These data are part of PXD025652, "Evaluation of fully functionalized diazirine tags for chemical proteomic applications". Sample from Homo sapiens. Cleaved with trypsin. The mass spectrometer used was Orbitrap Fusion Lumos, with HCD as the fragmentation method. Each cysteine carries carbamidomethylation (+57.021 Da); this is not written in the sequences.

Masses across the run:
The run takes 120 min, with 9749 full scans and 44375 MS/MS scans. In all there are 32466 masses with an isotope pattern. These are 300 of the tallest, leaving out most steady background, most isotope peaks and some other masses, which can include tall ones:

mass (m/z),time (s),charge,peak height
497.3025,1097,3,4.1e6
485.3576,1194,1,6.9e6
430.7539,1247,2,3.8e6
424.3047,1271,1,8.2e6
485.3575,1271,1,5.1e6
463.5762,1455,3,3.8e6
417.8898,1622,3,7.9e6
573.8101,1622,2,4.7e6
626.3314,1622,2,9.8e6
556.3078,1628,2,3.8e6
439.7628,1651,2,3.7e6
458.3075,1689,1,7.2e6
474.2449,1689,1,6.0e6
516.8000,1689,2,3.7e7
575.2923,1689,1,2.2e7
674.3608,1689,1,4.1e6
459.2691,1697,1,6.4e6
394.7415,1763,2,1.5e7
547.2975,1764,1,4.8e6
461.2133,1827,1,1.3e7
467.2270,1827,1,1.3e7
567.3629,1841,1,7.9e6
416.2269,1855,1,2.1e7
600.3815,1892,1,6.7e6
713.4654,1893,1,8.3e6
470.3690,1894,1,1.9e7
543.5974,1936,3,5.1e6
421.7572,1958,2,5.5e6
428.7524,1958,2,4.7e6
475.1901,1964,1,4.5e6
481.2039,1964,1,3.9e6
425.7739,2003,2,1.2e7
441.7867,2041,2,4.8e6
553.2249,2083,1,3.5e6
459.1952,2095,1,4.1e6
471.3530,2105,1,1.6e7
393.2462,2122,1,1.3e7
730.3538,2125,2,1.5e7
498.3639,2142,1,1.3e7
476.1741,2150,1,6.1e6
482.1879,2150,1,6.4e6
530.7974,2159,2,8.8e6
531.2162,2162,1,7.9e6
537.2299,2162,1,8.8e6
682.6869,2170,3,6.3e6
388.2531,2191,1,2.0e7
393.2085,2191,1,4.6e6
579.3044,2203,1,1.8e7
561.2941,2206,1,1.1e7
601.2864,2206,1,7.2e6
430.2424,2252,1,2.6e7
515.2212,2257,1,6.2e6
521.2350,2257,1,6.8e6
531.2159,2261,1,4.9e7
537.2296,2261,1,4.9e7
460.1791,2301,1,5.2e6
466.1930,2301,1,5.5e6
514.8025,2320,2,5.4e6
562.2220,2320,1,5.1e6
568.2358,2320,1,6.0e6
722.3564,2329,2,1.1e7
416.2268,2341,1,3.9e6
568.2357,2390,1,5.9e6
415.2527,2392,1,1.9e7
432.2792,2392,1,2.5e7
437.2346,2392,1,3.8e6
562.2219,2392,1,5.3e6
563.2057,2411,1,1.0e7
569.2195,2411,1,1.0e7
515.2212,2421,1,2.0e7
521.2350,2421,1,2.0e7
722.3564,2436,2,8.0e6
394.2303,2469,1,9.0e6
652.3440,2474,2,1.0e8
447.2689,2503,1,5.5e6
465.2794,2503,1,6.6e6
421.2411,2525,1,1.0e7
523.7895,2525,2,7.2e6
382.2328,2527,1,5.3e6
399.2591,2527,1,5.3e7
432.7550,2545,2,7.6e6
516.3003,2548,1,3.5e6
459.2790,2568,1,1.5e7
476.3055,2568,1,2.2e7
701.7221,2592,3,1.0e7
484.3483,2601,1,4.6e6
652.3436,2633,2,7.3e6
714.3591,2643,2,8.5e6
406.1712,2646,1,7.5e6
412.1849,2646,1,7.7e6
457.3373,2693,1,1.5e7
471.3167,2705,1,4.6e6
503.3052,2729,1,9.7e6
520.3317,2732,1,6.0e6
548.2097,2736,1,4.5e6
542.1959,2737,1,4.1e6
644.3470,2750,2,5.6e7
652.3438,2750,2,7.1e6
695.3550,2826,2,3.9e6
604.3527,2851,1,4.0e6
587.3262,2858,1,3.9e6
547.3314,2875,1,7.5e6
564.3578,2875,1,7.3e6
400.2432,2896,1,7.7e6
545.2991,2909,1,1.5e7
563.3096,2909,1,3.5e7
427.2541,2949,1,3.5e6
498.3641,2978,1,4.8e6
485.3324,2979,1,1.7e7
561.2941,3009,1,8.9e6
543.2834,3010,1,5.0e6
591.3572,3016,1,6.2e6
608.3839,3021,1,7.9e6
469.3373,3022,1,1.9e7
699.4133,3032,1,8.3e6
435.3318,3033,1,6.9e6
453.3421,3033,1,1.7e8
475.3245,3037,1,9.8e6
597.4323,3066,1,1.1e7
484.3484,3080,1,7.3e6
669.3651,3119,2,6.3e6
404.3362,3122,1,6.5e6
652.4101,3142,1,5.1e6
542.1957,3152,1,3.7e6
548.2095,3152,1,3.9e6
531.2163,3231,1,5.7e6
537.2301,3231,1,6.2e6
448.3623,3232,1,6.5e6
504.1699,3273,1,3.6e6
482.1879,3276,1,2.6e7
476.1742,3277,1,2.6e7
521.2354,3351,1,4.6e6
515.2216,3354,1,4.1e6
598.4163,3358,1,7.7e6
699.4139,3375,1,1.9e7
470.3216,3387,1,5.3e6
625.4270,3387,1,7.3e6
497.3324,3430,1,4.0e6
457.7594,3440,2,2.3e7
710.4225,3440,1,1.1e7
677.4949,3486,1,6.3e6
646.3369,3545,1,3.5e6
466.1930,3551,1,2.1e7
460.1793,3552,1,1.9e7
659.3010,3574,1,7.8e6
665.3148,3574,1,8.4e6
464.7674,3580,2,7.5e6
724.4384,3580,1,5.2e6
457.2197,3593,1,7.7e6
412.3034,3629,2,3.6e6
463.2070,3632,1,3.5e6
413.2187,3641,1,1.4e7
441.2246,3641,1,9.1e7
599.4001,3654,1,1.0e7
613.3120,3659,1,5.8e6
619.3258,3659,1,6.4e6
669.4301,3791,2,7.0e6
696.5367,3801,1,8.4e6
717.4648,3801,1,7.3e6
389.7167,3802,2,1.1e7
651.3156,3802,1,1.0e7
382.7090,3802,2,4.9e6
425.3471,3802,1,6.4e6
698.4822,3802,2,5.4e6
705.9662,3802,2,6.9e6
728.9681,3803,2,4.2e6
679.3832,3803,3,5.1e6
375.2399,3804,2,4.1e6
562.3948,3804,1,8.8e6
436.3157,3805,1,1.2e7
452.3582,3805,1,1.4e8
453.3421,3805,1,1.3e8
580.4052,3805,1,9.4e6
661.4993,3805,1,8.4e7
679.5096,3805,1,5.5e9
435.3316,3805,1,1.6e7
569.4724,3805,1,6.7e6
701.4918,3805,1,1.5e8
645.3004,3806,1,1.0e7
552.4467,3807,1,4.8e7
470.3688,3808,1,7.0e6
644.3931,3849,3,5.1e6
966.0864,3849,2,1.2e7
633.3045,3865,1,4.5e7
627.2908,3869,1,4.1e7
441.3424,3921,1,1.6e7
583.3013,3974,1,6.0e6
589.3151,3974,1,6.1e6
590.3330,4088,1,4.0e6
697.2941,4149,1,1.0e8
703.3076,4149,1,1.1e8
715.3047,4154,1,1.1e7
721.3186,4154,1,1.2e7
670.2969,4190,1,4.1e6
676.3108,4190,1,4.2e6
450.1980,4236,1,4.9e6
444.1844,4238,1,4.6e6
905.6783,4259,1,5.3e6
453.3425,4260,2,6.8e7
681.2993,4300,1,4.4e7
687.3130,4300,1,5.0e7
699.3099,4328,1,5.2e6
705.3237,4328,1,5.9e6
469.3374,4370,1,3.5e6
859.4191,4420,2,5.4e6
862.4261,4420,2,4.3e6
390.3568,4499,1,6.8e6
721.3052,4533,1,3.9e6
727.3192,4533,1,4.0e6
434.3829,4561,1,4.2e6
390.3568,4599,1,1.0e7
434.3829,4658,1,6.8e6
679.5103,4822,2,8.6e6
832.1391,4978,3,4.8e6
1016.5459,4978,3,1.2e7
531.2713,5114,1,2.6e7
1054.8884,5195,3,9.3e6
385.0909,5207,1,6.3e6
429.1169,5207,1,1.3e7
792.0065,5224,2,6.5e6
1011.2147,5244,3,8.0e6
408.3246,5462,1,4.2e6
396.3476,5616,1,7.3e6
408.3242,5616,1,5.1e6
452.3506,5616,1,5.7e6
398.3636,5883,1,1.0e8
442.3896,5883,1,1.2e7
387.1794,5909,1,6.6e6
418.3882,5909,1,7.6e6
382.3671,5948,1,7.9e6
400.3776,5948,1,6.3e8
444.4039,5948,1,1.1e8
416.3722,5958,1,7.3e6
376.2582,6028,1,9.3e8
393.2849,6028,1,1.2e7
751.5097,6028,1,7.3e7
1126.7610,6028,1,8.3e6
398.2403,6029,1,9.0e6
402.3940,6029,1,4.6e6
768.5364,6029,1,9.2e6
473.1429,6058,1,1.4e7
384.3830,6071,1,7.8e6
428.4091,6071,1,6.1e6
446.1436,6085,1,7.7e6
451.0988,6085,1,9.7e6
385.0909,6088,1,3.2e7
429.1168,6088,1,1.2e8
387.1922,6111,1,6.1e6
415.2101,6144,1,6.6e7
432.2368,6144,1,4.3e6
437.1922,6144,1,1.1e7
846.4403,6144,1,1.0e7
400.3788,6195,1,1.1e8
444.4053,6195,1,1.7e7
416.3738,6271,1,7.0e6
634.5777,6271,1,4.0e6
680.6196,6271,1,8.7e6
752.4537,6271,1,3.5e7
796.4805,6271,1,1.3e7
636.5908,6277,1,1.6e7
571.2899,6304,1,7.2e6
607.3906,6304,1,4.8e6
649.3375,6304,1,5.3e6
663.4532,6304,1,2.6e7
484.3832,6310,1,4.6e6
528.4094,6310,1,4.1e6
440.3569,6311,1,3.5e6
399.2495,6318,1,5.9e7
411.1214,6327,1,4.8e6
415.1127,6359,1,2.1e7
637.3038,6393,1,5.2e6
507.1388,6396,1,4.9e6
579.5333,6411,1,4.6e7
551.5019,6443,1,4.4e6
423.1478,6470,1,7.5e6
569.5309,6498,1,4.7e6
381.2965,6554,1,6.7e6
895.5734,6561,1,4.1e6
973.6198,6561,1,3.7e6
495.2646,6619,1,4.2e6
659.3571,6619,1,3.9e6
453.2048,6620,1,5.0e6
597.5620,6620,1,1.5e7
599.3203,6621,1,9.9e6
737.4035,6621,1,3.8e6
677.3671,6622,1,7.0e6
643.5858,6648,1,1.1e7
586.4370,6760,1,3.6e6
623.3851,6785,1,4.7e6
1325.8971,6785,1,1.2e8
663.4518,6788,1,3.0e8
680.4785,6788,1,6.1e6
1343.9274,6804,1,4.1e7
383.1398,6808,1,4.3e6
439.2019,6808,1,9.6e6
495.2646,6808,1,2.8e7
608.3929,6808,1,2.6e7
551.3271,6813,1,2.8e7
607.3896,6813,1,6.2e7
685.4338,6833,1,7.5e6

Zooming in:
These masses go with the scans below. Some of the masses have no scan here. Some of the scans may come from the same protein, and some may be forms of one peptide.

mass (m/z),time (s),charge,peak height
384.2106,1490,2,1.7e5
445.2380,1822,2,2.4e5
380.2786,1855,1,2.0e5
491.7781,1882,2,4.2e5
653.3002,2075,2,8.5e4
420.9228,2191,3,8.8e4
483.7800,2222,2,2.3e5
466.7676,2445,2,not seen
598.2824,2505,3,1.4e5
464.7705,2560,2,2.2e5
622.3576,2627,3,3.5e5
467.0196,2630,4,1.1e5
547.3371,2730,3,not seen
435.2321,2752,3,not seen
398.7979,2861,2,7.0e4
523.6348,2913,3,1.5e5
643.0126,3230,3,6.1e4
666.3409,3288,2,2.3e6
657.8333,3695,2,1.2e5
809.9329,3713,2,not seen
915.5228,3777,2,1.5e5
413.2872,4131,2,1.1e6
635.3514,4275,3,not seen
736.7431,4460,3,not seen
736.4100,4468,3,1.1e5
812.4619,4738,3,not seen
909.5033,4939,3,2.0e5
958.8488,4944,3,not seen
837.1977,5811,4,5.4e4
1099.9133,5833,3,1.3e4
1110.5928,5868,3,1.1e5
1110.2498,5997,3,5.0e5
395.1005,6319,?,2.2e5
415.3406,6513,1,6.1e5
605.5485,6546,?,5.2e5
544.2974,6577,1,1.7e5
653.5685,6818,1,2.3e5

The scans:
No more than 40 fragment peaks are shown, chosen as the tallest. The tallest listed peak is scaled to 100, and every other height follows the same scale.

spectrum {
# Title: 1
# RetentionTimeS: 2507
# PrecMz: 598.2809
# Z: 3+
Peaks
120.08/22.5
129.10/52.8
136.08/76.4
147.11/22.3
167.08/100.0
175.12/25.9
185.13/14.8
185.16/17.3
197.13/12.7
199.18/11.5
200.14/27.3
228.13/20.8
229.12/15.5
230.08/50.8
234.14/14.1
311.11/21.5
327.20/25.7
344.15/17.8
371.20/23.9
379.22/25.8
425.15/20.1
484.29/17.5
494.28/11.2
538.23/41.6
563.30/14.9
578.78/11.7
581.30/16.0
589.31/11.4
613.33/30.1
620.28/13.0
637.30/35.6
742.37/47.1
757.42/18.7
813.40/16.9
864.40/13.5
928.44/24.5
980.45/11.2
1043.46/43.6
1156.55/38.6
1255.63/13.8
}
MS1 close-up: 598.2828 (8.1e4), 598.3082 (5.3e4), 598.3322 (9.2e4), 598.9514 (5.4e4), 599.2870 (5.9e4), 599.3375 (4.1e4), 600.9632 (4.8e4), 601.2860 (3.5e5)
Candidate sequences:
- YM[+15.9949]NLVLDDAEEIHSK (0.99)
Source protein: Small nuclear ribonucleoprotein E (SNRPE, P62304)
Peaks accounted for: {"imm. Y": 136.08, "y1-H2O": 129.10, "y6": 742.37, "y9": 1043.46, "b4": 538.23, "y10": 1156.55, "b5": 637.30, "y5": 613.33, "int(NL-CO)": 200.14, "int(NLV)": 327.20, "y8": 928.44, "y3": 371.20, "y1": 147.11, "b2": 311.11, "int(NL)": 228.13, "b3": 425.15, "int(LDD)": 344.15, "y4": 484.29, "y7": 813.40, "int(LD)": 229.12, "y2": 234.14, "y11": 1255.63, "b5-NH3": 620.28, "y10++": 578.78, "b8": 980.45}

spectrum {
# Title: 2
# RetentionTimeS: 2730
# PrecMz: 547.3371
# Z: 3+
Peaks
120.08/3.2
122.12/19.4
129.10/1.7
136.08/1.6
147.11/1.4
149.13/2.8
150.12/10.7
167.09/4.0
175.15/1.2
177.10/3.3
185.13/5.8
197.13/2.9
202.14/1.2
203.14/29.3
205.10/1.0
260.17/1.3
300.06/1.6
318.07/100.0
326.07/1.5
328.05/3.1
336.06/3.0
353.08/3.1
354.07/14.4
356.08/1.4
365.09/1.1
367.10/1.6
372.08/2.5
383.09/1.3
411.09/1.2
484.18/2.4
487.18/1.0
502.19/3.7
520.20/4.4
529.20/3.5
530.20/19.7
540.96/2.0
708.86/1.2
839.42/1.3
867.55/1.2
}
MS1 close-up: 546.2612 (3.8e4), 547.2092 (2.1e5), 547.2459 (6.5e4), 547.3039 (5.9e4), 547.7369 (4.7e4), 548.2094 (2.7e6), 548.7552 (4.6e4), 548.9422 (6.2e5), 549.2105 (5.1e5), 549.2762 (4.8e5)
Candidate sequences:
- RGSVLLFPSRPGLLK (0.60)
Source protein: tRNA (34-2'-O)-methyltransferase regulator WDR6 (WDR6, Q9NNW5), if the peptide is right
Peaks accounted for: {"imm. F": 120.08, "y1-H2O": 129.10, "y1": 147.11, "y8": 867.55}

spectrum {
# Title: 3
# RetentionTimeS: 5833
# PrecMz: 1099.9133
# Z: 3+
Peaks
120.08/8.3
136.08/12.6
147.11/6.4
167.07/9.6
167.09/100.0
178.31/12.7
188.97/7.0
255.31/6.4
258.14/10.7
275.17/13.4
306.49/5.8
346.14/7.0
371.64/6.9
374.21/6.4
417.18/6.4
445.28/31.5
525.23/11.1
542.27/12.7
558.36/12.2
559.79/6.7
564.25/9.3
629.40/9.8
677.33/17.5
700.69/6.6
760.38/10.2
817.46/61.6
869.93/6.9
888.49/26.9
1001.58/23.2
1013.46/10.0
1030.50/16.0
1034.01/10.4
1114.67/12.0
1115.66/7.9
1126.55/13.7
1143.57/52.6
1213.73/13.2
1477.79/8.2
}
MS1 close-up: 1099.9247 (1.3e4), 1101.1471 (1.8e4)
Candidate sequences:
- QDLNAPDLYIPTM[+15.9949]AFITYVLLAGMALGIQK picked at isotope +1 (0.90)
Source protein: Protein YIF1A (YIF1A, O95070)
Peaks accounted for: {"y8": 817.46, "b10": 1143.57, "y4": 445.28, "y9": 888.49, "y10": 1001.58, "b9": 1030.50, "b10-NH3": 1126.55, "y2": 275.17, "y12": 1213.73, "b5": 542.27, "imm. Y": 136.08, "y5": 558.36, "y11": 1114.67, "b5-NH3": 525.23, "y2-NH3": 258.14, "b9-NH3": 1013.46, "y6": 629.40, "int(PTM[+15.9949]AF)": 564.25, "imm. F": 120.08, "int(YIP)": 374.21, "y1": 147.11, "int(PTM[+15.9949]A)": 417.18}

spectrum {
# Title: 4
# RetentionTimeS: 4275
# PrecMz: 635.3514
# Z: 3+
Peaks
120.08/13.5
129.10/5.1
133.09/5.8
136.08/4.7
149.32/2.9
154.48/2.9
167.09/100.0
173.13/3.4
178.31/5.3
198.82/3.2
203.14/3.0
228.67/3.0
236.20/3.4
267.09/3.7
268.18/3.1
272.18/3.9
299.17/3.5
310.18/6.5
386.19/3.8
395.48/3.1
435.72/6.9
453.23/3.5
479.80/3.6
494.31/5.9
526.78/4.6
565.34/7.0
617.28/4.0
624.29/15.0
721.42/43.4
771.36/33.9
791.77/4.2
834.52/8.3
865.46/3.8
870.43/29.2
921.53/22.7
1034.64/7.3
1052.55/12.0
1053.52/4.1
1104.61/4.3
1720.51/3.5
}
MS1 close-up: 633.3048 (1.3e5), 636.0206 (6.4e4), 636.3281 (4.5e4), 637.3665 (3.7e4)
Candidate sequences:
- NHMAVAFVLSLGVAALYK (0.99)
Source protein: Cytochrome c oxidase subunit 6C (COX6C, P09669)
Peaks accounted for: {"y7": 721.42, "b7": 771.36, "b8": 870.43, "y9": 921.53, "b6": 624.29, "imm. F": 120.08, "b10-H2O": 1052.55, "y8": 834.52, "y10": 1034.64, "y5": 565.34, "b8++": 435.72, "y2": 310.18, "y4": 494.31, "y1-H2O": 129.10, "imm. Y": 136.08, "b10-H2O++": 526.78, "b10-NH3": 1053.52, "b7++": 386.19, "int(GVAA)": 299.17}

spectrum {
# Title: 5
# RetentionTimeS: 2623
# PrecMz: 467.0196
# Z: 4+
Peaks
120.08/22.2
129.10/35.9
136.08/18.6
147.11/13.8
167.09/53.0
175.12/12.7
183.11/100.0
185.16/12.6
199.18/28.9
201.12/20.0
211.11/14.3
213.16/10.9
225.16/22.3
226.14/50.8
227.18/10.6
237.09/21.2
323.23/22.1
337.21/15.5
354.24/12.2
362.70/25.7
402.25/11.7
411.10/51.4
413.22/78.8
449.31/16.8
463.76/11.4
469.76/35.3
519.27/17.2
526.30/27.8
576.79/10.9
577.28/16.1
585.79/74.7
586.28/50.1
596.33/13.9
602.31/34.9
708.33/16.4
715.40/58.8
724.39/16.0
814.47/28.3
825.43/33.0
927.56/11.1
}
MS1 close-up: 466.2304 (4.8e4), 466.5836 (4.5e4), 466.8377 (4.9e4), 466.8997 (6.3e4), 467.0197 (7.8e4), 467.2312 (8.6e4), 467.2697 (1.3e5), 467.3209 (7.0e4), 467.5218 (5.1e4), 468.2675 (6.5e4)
Candidate sequences:
- KSVTGEIVLITGAGHGIGR (0.99)
Source protein: Estradiol 17-beta-dehydrogenase 11 (HSD17B11, Q8NBQ5)
Peaks accounted for: {"y9++": 413.22, "b7": 715.40, "y10++": 469.76, "b6": 602.31, "y9": 825.43, "b8": 814.47, "y11++": 526.30, "y8++": 362.70, "y8": 724.39, "y6": 596.33, "y1": 175.12, "y4": 402.25, "b9": 927.56}

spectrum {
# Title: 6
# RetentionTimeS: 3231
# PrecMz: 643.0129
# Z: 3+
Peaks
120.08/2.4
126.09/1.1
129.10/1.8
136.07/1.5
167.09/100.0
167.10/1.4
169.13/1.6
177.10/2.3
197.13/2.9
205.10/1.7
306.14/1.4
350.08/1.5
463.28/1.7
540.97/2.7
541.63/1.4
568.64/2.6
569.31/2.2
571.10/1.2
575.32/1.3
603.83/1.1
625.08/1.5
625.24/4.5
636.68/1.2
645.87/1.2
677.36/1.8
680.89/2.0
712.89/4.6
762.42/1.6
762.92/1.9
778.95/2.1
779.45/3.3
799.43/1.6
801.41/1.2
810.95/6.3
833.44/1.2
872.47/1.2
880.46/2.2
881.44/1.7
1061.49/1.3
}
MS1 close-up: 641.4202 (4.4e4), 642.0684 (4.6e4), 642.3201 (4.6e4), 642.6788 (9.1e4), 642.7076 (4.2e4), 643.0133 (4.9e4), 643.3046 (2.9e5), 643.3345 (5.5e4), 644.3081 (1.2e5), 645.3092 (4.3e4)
Candidate sequences:
- GFTPVAFAM[+15.9949]LGVTTVRSR picked at isotope +1 (0.90)
Source protein: Rhomboid domain-containing protein 2 (RHBDD2, Q6NTF9)
Peaks accounted for: {"y15++": 810.95, "y13++": 712.89, "y15-CH4SO++ M+1": 779.45, "y15+++": 540.97, "imm. F": 120.08, "a2": 177.10, "y15-CH4SO++": 778.95, "y14++ M+1": 762.92, "y12++": 677.36, "b2": 205.10, "y14++": 762.42, "b3": 306.14, "precursor-H2O+++": 636.68, "y11++": 603.83}

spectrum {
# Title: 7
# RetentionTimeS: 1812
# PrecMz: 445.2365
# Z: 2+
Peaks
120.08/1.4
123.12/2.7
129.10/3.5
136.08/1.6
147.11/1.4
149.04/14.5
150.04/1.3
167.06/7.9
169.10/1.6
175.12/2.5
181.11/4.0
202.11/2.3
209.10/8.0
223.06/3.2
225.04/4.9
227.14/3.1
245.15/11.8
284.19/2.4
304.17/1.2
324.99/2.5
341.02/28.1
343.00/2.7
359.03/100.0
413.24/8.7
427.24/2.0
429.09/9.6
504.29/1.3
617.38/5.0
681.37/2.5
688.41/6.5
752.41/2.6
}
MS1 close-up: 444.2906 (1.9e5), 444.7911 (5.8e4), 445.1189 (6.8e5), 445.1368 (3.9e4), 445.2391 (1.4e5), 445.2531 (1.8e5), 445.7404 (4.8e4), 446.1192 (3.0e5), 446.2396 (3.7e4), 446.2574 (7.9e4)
Candidate sequences:
- HALM[+15.9949]VFR (0.90)
Source protein: Sphingomyelin phosphodiesterase 4 (SMPD4, Q9NXE4)
Peaks accounted for: {"precursor-CH4SO++": 413.24, "b2": 209.10, "y6-CH4SO": 688.41, "y5-CH4SO": 617.38, "a2": 181.11, "y6": 752.41, "y1": 175.12, "y5": 681.37, "imm. F": 120.08, "y4-CH4SO": 504.29, "b3-H2O": 304.17}

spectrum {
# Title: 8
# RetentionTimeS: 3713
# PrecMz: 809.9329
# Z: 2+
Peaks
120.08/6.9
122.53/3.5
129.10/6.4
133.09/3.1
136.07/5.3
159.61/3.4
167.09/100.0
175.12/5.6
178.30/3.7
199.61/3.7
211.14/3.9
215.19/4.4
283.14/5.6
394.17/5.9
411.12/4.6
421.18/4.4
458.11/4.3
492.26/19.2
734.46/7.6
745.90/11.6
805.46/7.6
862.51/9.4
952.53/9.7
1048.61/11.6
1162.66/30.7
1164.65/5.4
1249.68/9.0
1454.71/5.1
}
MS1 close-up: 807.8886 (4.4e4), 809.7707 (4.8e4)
Candidate sequences:
- AGPGSSPLFSLLPGYR (0.99)
Source protein: Nonsense-mediated mRNA decay factor SMG9 (SMG9, Q9H0W8)
Peaks accounted for: {"y10": 1162.66, "y4": 492.26, "y14++": 745.90, "y8": 952.53, "y11": 1249.68, "y7": 805.46, "imm. F": 120.08, "y1": 175.12, "b4": 283.14, "imm. Y": 136.07}

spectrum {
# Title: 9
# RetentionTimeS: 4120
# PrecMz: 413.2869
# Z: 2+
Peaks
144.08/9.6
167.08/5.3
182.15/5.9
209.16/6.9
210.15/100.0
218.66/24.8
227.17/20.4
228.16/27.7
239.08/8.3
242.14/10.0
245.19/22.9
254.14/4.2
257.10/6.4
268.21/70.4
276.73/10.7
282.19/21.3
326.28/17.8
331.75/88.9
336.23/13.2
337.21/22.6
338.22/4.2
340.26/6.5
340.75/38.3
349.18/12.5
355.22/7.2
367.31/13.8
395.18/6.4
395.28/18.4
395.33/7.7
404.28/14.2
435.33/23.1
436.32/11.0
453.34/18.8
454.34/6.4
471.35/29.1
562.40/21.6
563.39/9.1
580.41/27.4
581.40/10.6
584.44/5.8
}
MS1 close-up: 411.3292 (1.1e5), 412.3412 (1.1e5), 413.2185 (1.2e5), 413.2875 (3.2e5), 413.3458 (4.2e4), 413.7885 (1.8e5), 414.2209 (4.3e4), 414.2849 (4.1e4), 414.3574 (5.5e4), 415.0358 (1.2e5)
Candidate sequences:
- KVVKPVR (0.30)
Source protein: Centrosome-associated protein 350 (CEP350, Q5VT06), if the peptide is right
Peaks accounted for: {"precursor-H2O++": 404.28}

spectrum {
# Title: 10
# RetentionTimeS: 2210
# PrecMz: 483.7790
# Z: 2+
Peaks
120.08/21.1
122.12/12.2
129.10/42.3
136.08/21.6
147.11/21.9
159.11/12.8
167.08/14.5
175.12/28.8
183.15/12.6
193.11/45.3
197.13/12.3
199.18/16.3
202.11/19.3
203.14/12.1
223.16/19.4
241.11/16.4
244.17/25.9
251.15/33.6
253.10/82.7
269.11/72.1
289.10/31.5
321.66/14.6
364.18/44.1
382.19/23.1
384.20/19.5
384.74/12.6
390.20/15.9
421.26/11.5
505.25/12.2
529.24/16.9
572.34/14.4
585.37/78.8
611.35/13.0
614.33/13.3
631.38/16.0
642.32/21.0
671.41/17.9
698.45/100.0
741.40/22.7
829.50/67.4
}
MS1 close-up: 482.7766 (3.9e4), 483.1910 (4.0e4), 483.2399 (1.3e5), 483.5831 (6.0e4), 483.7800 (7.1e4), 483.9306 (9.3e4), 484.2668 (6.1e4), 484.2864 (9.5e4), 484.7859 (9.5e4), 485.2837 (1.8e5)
Candidate sequences:
- HMLPTVLR (0.98)
Source protein: Serine/threonine-protein phosphatase 2A 65 kDa regulatory subunit A alpha isoform (PPP2R1A, P30153)
Peaks accounted for: {"y6": 698.45, "y5": 585.37, "b2": 269.11, "y7": 829.50, "b3-H2O": 364.18, "y1": 175.12, "b3": 382.19, "a2": 241.11}

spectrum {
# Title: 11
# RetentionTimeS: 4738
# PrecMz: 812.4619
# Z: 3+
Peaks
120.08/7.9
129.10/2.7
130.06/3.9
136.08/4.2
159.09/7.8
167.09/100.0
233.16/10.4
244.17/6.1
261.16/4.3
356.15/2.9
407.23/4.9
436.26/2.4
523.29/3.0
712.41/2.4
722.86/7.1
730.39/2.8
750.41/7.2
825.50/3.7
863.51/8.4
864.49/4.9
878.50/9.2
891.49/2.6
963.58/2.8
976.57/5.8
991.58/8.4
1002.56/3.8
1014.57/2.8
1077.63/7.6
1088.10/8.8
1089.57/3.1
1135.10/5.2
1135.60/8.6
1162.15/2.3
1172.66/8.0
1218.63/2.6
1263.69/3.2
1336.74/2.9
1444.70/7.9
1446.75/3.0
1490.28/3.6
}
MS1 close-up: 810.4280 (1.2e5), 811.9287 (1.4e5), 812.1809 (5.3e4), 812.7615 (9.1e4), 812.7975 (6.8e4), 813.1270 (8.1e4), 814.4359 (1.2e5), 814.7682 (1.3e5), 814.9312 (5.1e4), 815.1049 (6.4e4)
Candidate sequences:
- LFFNGRPGIVAWTLINLSFAAK (0.90)
Source protein: 7-dehydrocholesterol reductase (DHCR7, Q9UBM7)
Peaks accounted for: {"a2": 233.16, "y20++": 1088.10, "y8": 863.51, "b11": 1172.66, "imm. F": 120.08, "imm. W": 159.09, "y10": 1077.63, "y7": 750.41, "y9": 976.57, "b2": 261.16, "b9": 1002.56, "y11": 1263.69, "y5": 523.29, "y19++": 1014.57, "b13++": 730.39, "y1-H2O": 129.10, "b16-H2O++": 891.49, "y4": 436.26}

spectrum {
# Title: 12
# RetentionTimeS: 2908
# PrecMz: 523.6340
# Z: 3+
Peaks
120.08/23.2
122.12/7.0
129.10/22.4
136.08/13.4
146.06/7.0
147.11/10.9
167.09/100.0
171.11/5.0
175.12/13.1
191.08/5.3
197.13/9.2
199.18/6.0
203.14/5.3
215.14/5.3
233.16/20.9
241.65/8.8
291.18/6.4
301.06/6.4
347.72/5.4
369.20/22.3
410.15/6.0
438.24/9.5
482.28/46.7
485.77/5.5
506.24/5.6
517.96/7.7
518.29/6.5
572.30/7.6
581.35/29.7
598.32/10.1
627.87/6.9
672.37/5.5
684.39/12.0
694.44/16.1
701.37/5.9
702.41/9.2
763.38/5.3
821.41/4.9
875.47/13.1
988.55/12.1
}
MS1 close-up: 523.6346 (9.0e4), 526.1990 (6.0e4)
Candidate sequences:
- NSLKELW[+3.9949]LVIHGR (0.85)
Source protein: Cytochrome b5 type B (CYB5B, O43169)
Peaks accounted for: {"y4": 482.28, "y5": 581.35, "y3": 369.20, "y6": 694.44, "b7": 875.47, "y1": 175.12, "b8": 988.55, "b7++": 438.24, "y4++": 241.65, "precursor-NH3+++": 517.96, "b5": 572.30, "y10++": 627.87, "y5++": 291.18, "b8-H2O++": 485.77, "y6++": 347.72}

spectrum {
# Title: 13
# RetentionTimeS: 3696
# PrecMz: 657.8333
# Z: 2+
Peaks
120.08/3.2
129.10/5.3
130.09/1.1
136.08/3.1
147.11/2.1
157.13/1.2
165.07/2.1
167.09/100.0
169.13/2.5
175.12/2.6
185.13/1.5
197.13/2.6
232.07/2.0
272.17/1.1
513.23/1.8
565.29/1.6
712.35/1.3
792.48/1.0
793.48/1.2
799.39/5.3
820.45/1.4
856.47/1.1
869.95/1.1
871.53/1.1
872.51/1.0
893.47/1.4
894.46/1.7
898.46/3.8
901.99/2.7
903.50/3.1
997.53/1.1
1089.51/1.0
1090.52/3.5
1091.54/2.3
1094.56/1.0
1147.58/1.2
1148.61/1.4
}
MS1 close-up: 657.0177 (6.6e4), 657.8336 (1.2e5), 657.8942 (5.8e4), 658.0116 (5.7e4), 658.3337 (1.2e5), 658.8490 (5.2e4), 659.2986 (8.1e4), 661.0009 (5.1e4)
Candidate sequences:
- YGPVVSFWFGR (0.90)
Source protein: Cytochrome P450 20A1 (CYP20A1, Q6UW02)
Peaks accounted for: {"y6": 799.39, "y7": 898.46, "imm. F": 120.08, "imm. Y": 136.08, "y1": 175.12, "y4": 565.29, "y5": 712.35, "y8": 997.53}

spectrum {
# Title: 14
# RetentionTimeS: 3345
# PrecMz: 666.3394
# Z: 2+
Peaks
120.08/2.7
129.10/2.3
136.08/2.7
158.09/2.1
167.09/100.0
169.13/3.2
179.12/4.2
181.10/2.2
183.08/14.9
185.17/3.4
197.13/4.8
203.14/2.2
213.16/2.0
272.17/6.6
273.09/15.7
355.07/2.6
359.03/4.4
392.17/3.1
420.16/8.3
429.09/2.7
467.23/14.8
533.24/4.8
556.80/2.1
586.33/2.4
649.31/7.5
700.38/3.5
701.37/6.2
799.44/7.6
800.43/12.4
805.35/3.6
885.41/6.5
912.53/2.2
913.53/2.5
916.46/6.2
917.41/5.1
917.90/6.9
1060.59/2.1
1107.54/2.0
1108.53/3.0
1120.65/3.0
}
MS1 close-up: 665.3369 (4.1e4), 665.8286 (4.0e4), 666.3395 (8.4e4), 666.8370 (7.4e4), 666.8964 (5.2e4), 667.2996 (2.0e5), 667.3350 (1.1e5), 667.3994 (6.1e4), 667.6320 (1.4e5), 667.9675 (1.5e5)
Candidate sequences:
- [+27.9949]-PM[+15.9949]FIVNTNVPR (0.90)
Source protein: Macrophage migration inhibitory factor (MIF, P14174)
Peaks accounted for: {"b2": 273.09, "b3": 420.16, "y7": 799.44, "y2": 272.17, "b4": 533.24, "y6": 700.38, "a3": 392.17, "imm. F": 120.08, "y5": 586.33, "y8": 912.53, "y1-NH3": 158.09}

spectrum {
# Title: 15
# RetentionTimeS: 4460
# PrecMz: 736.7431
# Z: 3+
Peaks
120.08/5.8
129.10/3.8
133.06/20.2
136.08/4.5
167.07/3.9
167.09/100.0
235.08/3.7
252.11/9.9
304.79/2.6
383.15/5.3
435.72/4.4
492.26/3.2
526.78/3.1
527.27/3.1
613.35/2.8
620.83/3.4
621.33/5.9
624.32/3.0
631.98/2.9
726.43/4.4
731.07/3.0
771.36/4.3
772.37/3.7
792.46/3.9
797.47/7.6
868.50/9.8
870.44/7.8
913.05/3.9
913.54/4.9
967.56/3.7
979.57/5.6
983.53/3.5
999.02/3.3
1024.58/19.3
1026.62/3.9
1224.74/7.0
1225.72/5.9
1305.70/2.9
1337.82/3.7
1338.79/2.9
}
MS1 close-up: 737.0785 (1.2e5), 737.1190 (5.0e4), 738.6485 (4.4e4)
Candidate sequences:
- NHMAVAFVLSLGVAALYKFR picked at isotope +1 (0.99)
Source protein: Cytochrome c oxidase subunit 6C (COX6C, P09669)
Peaks accounted for: {"y9": 1024.58, "b2": 252.11, "y7": 868.50, "b8": 870.44, "y6": 797.47, "b12++ M+1": 621.33, "imm. F": 120.08, "b3": 383.15, "imm. Y": 136.08, "y5": 726.43, "b8++": 435.72, "b7": 771.36, "y17++": 913.05, "y14++": 792.46, "b2-NH3": 235.08, "y8": 967.56, "b9": 983.53, "b12++": 620.83, "b9++": 492.26, "b10-NH3++": 527.27, "y4": 613.35}

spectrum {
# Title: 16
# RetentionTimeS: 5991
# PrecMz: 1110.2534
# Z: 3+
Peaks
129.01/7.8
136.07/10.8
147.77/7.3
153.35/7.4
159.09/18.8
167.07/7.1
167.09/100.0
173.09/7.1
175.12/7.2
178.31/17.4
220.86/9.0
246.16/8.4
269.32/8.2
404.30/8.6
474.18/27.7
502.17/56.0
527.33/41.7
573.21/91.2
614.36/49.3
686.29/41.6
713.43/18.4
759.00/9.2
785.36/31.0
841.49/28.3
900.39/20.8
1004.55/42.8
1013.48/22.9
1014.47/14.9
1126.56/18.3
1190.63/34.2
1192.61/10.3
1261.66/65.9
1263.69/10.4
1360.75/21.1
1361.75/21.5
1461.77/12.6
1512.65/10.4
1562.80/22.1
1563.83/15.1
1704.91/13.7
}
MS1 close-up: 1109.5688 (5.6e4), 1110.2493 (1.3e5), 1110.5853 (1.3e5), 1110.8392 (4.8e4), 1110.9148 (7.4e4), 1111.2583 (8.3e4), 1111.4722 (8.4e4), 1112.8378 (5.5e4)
Candidate sequences:
- [-17.0265]-QM[+15.9949]GWALVDLLLVSGAAAATTVAWYQVSPLAAR (0.98)
Source protein: Translocator protein (TSPO, P30536)
Peaks accounted for: {"b5": 573.21, "y11": 1261.66, "b4": 502.17, "y6": 614.36, "y9": 1004.55, "y5": 527.33, "b6": 686.29, "y10": 1190.63, "b7": 785.36, "y8": 841.49, "a4": 474.18, "b9": 1013.48, "y14": 1562.80, "b13-CH4SO": 1361.75, "y12": 1360.75, "b8": 900.39, "imm. W": 159.09, "y7": 713.43, "b10": 1126.56, "y16": 1704.91, "y13": 1461.77, "imm. Y": 136.07, "y25-H2O++": 1263.69, "y2": 246.16, "y1": 175.12, "int(AT)": 173.09}

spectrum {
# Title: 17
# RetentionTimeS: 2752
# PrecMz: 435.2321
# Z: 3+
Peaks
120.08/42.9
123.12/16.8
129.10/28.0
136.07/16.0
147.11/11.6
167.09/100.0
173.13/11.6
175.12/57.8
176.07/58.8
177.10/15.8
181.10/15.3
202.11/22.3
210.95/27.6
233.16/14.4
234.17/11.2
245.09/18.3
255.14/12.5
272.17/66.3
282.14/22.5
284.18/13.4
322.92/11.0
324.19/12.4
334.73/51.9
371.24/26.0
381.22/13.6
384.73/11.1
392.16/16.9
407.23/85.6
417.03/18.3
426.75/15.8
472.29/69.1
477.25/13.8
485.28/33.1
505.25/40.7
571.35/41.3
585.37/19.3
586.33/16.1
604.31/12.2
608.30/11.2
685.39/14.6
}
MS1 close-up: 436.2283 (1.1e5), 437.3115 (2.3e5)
Compared with scan 14, this peptide measures about 27.99 Da lighter. Shared peaks include scan 14's y2 and y5. Shifted by that mass: that scan's b2 to 245.09, b3 to 392.16, b4 to 505.25.
Candidate sequences:
- PM[+15.9949]FIVNTNVPR (0.99)
Source protein: Macrophage migration inhibitory factor (MIF, P14174)
Peaks accounted for: {"y2": 272.17, "y1": 175.12, "imm. F": 120.08, "b4": 505.25, "y4": 485.28, "y3": 371.24, "b2": 245.09, "b3": 392.16, "y5": 586.33, "b2-CH4SO": 181.10, "a4": 477.25, "y2-NH3": 255.14, "b5": 604.31}

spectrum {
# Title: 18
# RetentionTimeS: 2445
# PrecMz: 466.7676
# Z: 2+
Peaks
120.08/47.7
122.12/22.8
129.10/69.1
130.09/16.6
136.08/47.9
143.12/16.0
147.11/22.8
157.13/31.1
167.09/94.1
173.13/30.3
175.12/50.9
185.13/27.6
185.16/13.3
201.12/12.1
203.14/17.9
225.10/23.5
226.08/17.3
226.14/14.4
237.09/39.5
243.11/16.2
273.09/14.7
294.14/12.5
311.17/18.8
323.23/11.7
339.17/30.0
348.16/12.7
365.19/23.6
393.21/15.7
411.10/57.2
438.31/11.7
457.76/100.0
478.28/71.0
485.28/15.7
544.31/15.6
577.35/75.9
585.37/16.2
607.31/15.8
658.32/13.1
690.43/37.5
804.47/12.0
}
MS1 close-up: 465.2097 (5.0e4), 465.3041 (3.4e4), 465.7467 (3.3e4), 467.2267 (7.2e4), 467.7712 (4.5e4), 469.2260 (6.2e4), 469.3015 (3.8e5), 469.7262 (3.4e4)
Candidate sequences:
- QNIVLW[+3.9949]R (0.90)
Source protein: Vacuole membrane protein 1 (VMP1, Q96GC9)
Peaks accounted for: {"precursor-H2O++": 457.76, "y4": 577.35, "y3": 478.28, "y1": 175.12, "y5": 690.43, "b3-NH3": 339.17, "y2": 365.19, "b2-H2O": 225.10, "b2-NH3": 226.08, "b2": 243.11, "y2-NH3": 348.16, "y6": 804.47}

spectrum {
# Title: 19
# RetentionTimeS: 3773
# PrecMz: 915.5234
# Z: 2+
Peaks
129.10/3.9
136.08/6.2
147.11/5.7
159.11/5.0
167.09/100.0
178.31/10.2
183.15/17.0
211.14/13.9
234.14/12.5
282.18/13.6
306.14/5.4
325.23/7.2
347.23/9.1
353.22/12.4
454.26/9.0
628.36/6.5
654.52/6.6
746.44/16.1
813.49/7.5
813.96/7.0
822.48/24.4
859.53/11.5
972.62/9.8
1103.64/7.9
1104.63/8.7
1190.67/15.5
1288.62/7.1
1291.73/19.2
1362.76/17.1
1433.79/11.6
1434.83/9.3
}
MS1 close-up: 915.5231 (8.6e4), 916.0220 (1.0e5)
Candidate sequences:
- SVPLAATSMLITQGLISK (0.99)
Source protein: OCIA domain-containing protein 1 (OCIAD1, Q9NX40)
Peaks accounted for: {"y16++": 822.48, "y12": 1291.73, "y13": 1362.76, "int(PL-CO)": 183.15, "y7": 746.44, "y11": 1190.67, "int(PL)": 211.14, "int(PLA)": 282.18, "y2": 234.14, "int(PLAA)": 353.22, "y14": 1433.79, "y8": 859.53, "y9": 972.62, "y3": 347.23, "y10": 1103.64, "y16-NH3++": 813.96, "y6-NH3": 628.36, "y1": 147.11, "a2": 159.11, "y1-H2O": 129.10}

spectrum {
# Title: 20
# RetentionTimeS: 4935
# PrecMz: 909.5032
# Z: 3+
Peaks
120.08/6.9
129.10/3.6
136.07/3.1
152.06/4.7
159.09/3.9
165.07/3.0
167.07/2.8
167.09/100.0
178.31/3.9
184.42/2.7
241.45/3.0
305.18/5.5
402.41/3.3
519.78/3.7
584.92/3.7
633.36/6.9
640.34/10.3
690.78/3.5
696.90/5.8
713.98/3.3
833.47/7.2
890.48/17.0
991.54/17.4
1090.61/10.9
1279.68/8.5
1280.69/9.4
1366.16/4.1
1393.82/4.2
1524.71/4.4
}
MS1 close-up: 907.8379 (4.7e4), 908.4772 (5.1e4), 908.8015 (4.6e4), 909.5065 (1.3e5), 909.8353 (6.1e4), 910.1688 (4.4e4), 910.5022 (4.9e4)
Candidate sequences:
- AWTKYQLFLAGLMLVTGSINTLSAK (0.90)
Source protein: Solute carrier family 35 member F6 (SLC35F6, Q8N357)
Peaks accounted for: {"y10": 991.54, "y11": 1090.61, "b11++": 640.34, "b11": 1279.68, "y8": 833.47, "imm. F": 120.08, "y6": 633.36, "y3": 305.18, "imm. W": 159.09, "b8++": 519.78, "y1-H2O": 129.10, "imm. Y": 136.07}

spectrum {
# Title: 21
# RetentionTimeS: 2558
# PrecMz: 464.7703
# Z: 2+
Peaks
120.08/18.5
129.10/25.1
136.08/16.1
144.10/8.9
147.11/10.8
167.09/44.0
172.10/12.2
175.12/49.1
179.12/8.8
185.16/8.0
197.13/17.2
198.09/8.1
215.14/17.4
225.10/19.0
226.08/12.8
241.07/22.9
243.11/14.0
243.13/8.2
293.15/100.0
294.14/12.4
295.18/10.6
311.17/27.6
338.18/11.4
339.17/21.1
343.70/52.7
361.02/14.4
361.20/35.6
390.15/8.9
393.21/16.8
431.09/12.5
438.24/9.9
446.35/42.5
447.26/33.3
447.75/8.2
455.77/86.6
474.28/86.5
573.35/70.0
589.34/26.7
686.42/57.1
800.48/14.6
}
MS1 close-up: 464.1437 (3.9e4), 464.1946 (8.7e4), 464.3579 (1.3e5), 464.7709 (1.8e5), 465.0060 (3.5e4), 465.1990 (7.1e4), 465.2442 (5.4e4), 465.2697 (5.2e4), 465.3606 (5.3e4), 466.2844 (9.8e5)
Compared with scan 18, the neutral mass is about 3.99 Da lighter. Recurring here: scan 18's b2 and y1. Shifted by that mass: that scan's y2 to 361.20, y3 to 474.28, y4 to 573.35, y6 to 800.48.
Candidate sequences:
- QNIVLWR (0.99)
Source protein: Vacuole membrane protein 1 (VMP1, Q96GC9)
Peaks accounted for: {"precursor-H2O++": 455.77, "y3": 474.28, "y4": 573.35, "y1": 175.12, "y2": 361.20, "b3-NH3": 339.17, "b2-H2O": 225.10, "y6": 800.48, "b2": 243.11, "b2-NH3": 226.08, "b3-H2O": 338.18, "b4-NH3": 438.24}

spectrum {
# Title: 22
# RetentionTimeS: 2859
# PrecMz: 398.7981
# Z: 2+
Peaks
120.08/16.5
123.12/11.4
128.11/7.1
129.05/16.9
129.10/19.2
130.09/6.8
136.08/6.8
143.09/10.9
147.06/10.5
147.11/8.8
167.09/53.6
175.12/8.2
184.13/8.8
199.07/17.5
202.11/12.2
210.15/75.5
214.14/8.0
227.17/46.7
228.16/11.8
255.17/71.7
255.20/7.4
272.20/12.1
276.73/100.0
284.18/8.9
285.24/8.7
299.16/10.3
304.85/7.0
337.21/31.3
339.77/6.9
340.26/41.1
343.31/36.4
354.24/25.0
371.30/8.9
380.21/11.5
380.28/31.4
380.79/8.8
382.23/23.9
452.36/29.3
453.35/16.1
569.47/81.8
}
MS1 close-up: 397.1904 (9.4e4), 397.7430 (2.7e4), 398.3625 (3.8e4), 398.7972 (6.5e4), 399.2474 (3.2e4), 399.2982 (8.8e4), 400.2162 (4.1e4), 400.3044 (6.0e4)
Candidate sequences: no reliable match

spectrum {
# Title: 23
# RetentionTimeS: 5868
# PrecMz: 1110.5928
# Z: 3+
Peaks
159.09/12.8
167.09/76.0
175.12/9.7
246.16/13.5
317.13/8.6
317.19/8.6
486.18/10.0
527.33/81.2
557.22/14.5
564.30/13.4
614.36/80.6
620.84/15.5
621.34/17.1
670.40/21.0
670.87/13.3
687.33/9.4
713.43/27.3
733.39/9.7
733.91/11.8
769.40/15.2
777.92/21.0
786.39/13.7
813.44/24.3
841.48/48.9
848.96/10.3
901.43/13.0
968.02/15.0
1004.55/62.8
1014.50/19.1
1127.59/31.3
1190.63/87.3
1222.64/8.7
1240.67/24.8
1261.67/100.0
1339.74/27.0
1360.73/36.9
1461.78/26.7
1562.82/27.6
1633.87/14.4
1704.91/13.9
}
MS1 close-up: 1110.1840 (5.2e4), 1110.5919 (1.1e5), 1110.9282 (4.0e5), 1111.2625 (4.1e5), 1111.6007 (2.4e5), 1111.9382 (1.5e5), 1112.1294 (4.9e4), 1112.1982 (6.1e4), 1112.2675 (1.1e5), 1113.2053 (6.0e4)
Compared with scan 16, this peptide measures about 1.02 Da heavier. The peaks in common include scan 16's y8, y9, y10, y11, y12, y13, y14 and y16. Shifted by that mass: that scan's b6 to 687.33, b7 to 786.39, b8 to 901.43, b9 to 1014.50, b10 to 1127.59.
Candidate sequences:
- QMGWALVDLLLVSGAAAATTVAWYQVSPLAAR (0.99)
Source protein: Translocator protein (TSPO, P30536)
Peaks accounted for: {"y11": 1261.67, "y10": 1190.63, "y5": 527.33, "y6": 614.36, "y9": 1004.55, "y8": 841.48, "y12": 1360.73, "b10": 1127.59, "y14": 1562.82, "y7": 713.43, "b12": 1339.74, "y13": 1461.78, "b11": 1240.67, "b9": 1014.50, "b5-NH3": 557.22, "y15": 1633.87, "y16": 1704.91, "b7": 786.39, "y2": 246.16, "b8": 901.43, "imm. W": 159.09, "b4-NH3": 486.18, "y1": 175.12, "b6": 687.33, "b3": 317.13, "y3": 317.19}

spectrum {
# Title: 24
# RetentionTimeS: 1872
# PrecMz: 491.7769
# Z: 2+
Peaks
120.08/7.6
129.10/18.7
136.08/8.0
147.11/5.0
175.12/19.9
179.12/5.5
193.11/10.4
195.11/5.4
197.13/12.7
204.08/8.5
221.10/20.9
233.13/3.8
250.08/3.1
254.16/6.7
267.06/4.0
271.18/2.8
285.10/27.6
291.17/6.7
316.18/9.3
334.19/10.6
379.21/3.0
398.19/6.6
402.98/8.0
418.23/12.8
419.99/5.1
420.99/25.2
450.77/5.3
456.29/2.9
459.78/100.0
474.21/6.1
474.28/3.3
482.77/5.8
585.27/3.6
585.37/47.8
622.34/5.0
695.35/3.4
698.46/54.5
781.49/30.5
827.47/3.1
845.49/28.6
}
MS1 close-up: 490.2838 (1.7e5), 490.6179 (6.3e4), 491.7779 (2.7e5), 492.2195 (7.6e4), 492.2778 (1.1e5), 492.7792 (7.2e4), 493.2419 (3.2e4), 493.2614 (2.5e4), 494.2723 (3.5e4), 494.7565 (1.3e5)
Relative to scan 10, the neutral mass is about 16.00 Da heavier. Shared peaks include that scan's y1, y5 and y6. Shifted by that mass: that scan's b2 to 285.10, b3 to 398.19, y7 to 845.49.
Candidate sequences:
- HM[+15.9949]LPTVLR (0.99)
Source protein: Serine/threonine-protein phosphatase 2A 65 kDa regulatory subunit A alpha isoform (PPP2R1A, P30153)
Peaks accounted for: {"precursor-CH4SO++": 459.78, "y6": 698.46, "y5": 585.37, "y7-CH4SO": 781.49, "y7": 845.49, "b2": 285.10, "b2-CH4SO": 221.10, "y1": 175.12, "b3-CH4SO": 334.19, "b3": 398.19, "precursor-H2O++": 482.77, "b6": 695.35, "y7-H2O": 827.47, "y2-NH3": 271.18}

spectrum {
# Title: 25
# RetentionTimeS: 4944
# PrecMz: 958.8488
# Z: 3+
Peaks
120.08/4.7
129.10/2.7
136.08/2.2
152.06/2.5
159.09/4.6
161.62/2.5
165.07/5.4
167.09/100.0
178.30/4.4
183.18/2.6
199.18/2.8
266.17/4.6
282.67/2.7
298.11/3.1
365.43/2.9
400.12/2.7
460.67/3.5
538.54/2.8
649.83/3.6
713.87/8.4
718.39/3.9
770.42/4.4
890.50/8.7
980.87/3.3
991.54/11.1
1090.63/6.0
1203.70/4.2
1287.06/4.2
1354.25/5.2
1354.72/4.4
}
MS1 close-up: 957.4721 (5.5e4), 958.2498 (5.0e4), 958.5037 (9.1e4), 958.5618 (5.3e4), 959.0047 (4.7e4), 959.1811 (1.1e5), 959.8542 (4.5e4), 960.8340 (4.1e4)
Candidate sequences:
- M[+15.9949]AWTKYQLFLAGLMLVTGSINTLSAK picked at isotope +1 (0.55)
Source protein: Solute carrier family 35 member F6 (SLC35F6, Q8N357), if the peptide is right
Peaks accounted for: {"y10": 991.54, "y9": 890.50, "b12++": 713.87, "y11": 1090.63, "imm. F": 120.08, "imm. W": 159.09, "b13++": 770.42, "y12": 1203.70, "b10++": 649.83, "y1-H2O": 129.10, "imm. Y": 136.08}

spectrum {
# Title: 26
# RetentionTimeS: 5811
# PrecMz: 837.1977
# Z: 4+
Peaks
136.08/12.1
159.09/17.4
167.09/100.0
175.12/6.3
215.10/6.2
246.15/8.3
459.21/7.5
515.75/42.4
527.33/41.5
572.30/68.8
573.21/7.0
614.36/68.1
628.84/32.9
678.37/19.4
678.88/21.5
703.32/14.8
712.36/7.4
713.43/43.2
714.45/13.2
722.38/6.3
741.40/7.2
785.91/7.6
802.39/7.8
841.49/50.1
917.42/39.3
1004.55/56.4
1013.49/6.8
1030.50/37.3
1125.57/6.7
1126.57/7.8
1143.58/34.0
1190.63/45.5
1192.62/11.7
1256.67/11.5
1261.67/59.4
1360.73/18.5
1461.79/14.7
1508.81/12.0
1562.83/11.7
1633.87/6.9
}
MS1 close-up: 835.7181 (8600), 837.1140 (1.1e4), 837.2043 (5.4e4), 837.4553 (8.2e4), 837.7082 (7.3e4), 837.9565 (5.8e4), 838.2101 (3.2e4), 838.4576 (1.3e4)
Against scan 23, this peptide measures about 16.01 Da heavier. Recurring here: scan 23's y8, y9, y10, y11, y12, y13, y14 and y15. Moved by the same mass: scan 23's b6 to 703.32, b7 to 802.39, b8 to 917.42, b9 to 1030.50, b10 to 1143.58.
Candidate sequences:
- QM[+15.9949]GWALVDLLLVSGAAAATTVAWYQVSPLAAR (0.98)
Source protein: Translocator protein (TSPO, P30536)
Peaks accounted for: {"y6": 614.36, "y11": 1261.67, "y9": 1004.55, "y8": 841.49, "y10": 1190.63, "y7": 713.43, "y5": 527.33, "b8": 917.42, "b9": 1030.50, "b10": 1143.58, "y12": 1360.73, "imm. W": 159.09, "b6": 703.32, "y13": 1461.79, "imm. Y": 136.08, "y14": 1562.83, "b11": 1256.67, "y2": 246.15, "b7": 802.39, "b10-NH3": 1126.57, "b5-NH3": 573.21, "y15": 1633.87, "b10-H2O": 1125.57, "y1": 175.12, "y13-H2O++": 722.38, "int(VD)": 215.10}

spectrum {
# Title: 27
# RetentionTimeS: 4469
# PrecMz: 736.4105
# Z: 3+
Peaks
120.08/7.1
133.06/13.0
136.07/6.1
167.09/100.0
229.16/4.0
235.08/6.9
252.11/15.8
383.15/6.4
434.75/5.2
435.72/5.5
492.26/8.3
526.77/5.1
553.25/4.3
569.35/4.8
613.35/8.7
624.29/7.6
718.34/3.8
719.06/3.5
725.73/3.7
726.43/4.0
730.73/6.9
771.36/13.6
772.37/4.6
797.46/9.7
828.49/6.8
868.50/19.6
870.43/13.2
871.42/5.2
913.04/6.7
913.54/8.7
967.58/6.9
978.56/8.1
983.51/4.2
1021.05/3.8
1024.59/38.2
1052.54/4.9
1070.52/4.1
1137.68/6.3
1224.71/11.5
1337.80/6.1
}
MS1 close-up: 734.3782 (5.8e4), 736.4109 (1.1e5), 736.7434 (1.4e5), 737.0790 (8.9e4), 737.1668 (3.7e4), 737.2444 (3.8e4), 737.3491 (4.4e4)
Against scan 4, the neutral mass is about 303.18 Da heavier. The peaks in common include that scan's b6, b7, b8 and b8++. Moved by the same mass: scan 4's y2 to 613.35 (y4 here), y4 to 797.46 (y6 here), y5 to 868.50 (y7 here), y7 to 1024.59 (y9 here), y8 to 1137.68 (y10 here).
Candidate sequences:
- NHMAVAFVLSLGVAALYKFR (0.99)
Source protein: Cytochrome c oxidase subunit 6C (COX6C, P09669)
Peaks accounted for: {"y9": 1024.59, "y7": 868.50, "b2": 252.11, "b7": 771.36, "b8": 870.43, "y11": 1224.71, "y6": 797.46, "y4": 613.35, "y17++ M+1": 913.54, "b9++": 492.26, "y18++": 978.56, "b6": 624.29, "imm. F": 120.08, "y8": 967.58, "precursor-NH3+++": 730.73, "b2-NH3": 235.08, "y17++": 913.04, "b3": 383.15, "y10": 1137.68, "imm. Y": 136.07, "y12": 1337.80, "b8++": 435.72, "y7++": 434.75, "b10-H2O++": 526.77, "b10-H2O": 1052.54, "y10++": 569.35, "b5": 553.25, "b9": 983.51, "y5": 726.43}

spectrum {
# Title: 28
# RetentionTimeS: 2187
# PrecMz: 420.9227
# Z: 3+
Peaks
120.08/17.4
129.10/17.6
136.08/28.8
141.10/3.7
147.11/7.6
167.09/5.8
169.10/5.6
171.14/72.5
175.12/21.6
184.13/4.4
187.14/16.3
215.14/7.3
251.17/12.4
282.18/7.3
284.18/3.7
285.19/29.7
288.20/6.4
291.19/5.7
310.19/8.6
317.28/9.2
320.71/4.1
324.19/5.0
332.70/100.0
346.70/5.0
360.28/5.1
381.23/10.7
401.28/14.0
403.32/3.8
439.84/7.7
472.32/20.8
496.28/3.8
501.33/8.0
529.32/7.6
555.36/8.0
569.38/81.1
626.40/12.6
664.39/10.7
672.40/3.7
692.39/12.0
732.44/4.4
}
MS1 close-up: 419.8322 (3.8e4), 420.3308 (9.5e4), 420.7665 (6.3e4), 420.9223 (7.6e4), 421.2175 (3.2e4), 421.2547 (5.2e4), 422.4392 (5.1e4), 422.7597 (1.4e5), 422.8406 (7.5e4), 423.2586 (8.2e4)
Candidate sequences:
- RKPFYPALIR (0.99)
Source protein: Nucleoside diphosphate kinase, mitochondrial (NME4, O00746)
Peaks accounted for: {"y5": 569.38, "y5++": 285.19, "imm. Y": 136.08, "y1": 175.12, "y4": 472.32, "imm. F": 120.08, "y3": 401.28, "b5": 692.39, "a5": 664.39, "a4": 501.33, "b4": 529.32, "int(PAL)": 282.18, "y2": 288.20, "int(PA)": 169.10, "b5++": 346.70, "y6": 732.44, "int(PA-CO)": 141.10}

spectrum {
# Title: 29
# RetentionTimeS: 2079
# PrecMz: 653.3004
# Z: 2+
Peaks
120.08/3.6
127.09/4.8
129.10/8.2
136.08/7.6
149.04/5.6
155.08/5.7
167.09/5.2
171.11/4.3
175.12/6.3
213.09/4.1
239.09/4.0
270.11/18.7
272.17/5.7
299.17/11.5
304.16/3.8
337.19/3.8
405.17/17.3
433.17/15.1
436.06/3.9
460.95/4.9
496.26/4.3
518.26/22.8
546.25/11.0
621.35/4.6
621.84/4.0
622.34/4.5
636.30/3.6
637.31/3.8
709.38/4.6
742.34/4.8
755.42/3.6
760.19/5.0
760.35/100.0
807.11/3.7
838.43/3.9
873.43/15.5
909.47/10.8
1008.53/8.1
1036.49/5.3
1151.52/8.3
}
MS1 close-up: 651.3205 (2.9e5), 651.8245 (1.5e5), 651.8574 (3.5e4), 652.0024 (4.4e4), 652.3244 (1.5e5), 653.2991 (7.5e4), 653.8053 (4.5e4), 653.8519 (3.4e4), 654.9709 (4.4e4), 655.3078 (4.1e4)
Candidate sequences:
- GPDYIPTEEER (0.99)
Source protein: OCIA domain-containing protein 1 (OCIAD1, Q9NX40)
Peaks accounted for: {"y6": 760.35, "a5": 518.26, "b3": 270.11, "a4": 405.17, "y7": 873.43, "b4": 433.17, "b5": 546.25, "y9": 1151.52, "imm. Y": 136.08, "y1": 175.12, "b2": 155.08, "y8": 1036.49, "a2": 127.09, "y6-H2O": 742.34, "int(PD)": 213.09, "y2": 304.16}

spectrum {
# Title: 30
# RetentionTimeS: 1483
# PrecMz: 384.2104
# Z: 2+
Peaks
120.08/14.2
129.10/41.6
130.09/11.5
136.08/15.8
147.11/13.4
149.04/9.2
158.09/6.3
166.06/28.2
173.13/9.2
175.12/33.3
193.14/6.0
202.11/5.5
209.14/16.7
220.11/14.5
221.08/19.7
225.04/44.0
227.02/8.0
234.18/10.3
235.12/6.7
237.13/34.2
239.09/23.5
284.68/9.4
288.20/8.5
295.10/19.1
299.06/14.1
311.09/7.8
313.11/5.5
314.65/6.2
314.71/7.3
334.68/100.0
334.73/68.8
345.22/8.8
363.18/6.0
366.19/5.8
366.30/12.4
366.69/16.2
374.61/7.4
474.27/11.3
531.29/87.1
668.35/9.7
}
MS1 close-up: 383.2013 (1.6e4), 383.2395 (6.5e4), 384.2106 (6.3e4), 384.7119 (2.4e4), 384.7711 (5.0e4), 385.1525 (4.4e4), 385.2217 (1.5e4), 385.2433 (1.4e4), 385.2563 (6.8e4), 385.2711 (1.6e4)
Candidate sequences:
- VHGEGLR (0.99)
Source protein: Translocator protein (TSPO, P30536)
Peaks accounted for: {"y6++": 334.68, "y5": 531.29, "b2": 237.13, "y1": 175.12, "a2": 209.14, "y4": 474.27, "y6": 668.35, "y3": 345.22, "y2": 288.20, "y1-NH3": 158.09}

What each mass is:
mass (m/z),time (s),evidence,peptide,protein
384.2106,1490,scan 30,VHGEGLR,TSPO
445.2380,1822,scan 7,HALM[+15.9949]VFR,SMPD4
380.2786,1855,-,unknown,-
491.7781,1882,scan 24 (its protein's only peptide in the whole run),HM[+15.9949]LPTVLR,PPP2R1A (rests on one peptide)
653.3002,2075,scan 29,GPDYIPTEEER,OCIAD1
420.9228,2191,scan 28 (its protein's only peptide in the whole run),RKPFYPALIR,NME4 (rests on one peptide)
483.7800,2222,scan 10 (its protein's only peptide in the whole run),HMLPTVLR,PPP2R1A (rests on one peptide)
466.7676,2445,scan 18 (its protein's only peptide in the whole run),QNIVLW[+3.9949]R,VMP1 (rests on one peptide)
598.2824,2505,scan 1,YM[+15.9949]NLVLDDAEEIHSK,SNRPE
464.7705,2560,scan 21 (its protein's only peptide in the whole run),QNIVLWR,VMP1 (rests on one peptide)
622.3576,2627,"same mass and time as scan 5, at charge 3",KSVTGEIVLITGAGHGIGR,HSD17B11
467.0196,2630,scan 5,KSVTGEIVLITGAGHGIGR,HSD17B11
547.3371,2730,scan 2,RGSVLLFPSRPGLLK (uncertain),"WDR6, if the peptide is right"
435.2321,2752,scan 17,PM[+15.9949]FIVNTNVPR,MIF
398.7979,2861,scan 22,unknown,-
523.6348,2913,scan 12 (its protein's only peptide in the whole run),NSLKELW[+3.9949]LVIHGR,CYB5B (rests on one peptide)
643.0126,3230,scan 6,GFTPVAFAM[+15.9949]LGVTTVRSR picked at isotope +1,RHBDD2
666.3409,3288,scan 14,[+27.9949]-PM[+15.9949]FIVNTNVPR,MIF
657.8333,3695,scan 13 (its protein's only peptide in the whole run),YGPVVSFWFGR,CYP20A1 (rests on one peptide)
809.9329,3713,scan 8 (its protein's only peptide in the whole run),AGPGSSPLFSLLPGYR,SMG9 (rests on one peptide)
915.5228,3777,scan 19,SVPLAATSMLITQGLISK,OCIAD1
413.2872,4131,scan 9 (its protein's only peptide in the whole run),KVVKPVR (only a guess),"CEP350, if the peptide is right (rests on one peptide)"
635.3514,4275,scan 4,NHMAVAFVLSLGVAALYK,COX6C
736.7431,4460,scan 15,NHMAVAFVLSLGVAALYKFR picked at isotope +1,COX6C
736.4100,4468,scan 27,NHMAVAFVLSLGVAALYKFR,COX6C
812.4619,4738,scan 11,LFFNGRPGIVAWTLINLSFAAK,DHCR7
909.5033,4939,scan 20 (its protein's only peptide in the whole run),AWTKYQLFLAGLMLVTGSINTLSAK,SLC35F6 (rests on one peptide)
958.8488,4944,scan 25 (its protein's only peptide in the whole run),M[+15.9949]AWTKYQLFLAGLMLVTGSINTLSAK picked at isotope +1 (uncertain),"SLC35F6, if the peptide is right (rests on one peptide)"
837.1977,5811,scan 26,QM[+15.9949]GWALVDLLLVSGAAAATTVAWYQVSPLAAR,TSPO
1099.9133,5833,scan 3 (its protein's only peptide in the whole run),QDLNAPDLYIPTM[+15.9949]AFITYVLLAGMALGIQK picked at isotope +1,YIF1A (rests on one peptide)
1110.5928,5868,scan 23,QMGWALVDLLLVSGAAAATTVAWYQVSPLAAR,TSPO
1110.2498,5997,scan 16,[-17.0265]-QM[+15.9949]GWALVDLLLVSGAAAATTVAWYQVSPLAAR,TSPO
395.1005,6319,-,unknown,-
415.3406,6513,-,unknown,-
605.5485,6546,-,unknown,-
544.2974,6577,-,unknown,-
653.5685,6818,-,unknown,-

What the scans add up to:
- Scans 4, 15 and 27: 2 peptides of Cytochrome c oxidase subunit 6C (COX6C, P09669). These scans cover residues 21-40 of its 75 residues.
- Scans 16, 23, 26 and 30: 2 peptides of Translocator protein (TSPO, P30536). These scans cover residues 26-32 and 104-135 of its 169 residues.
- Scans 19 and 29: 2 peptides of OCIA domain-containing protein 1 (OCIAD1, Q9NX40). These scans cover residues 22-32 and 47-64 of its 245 residues.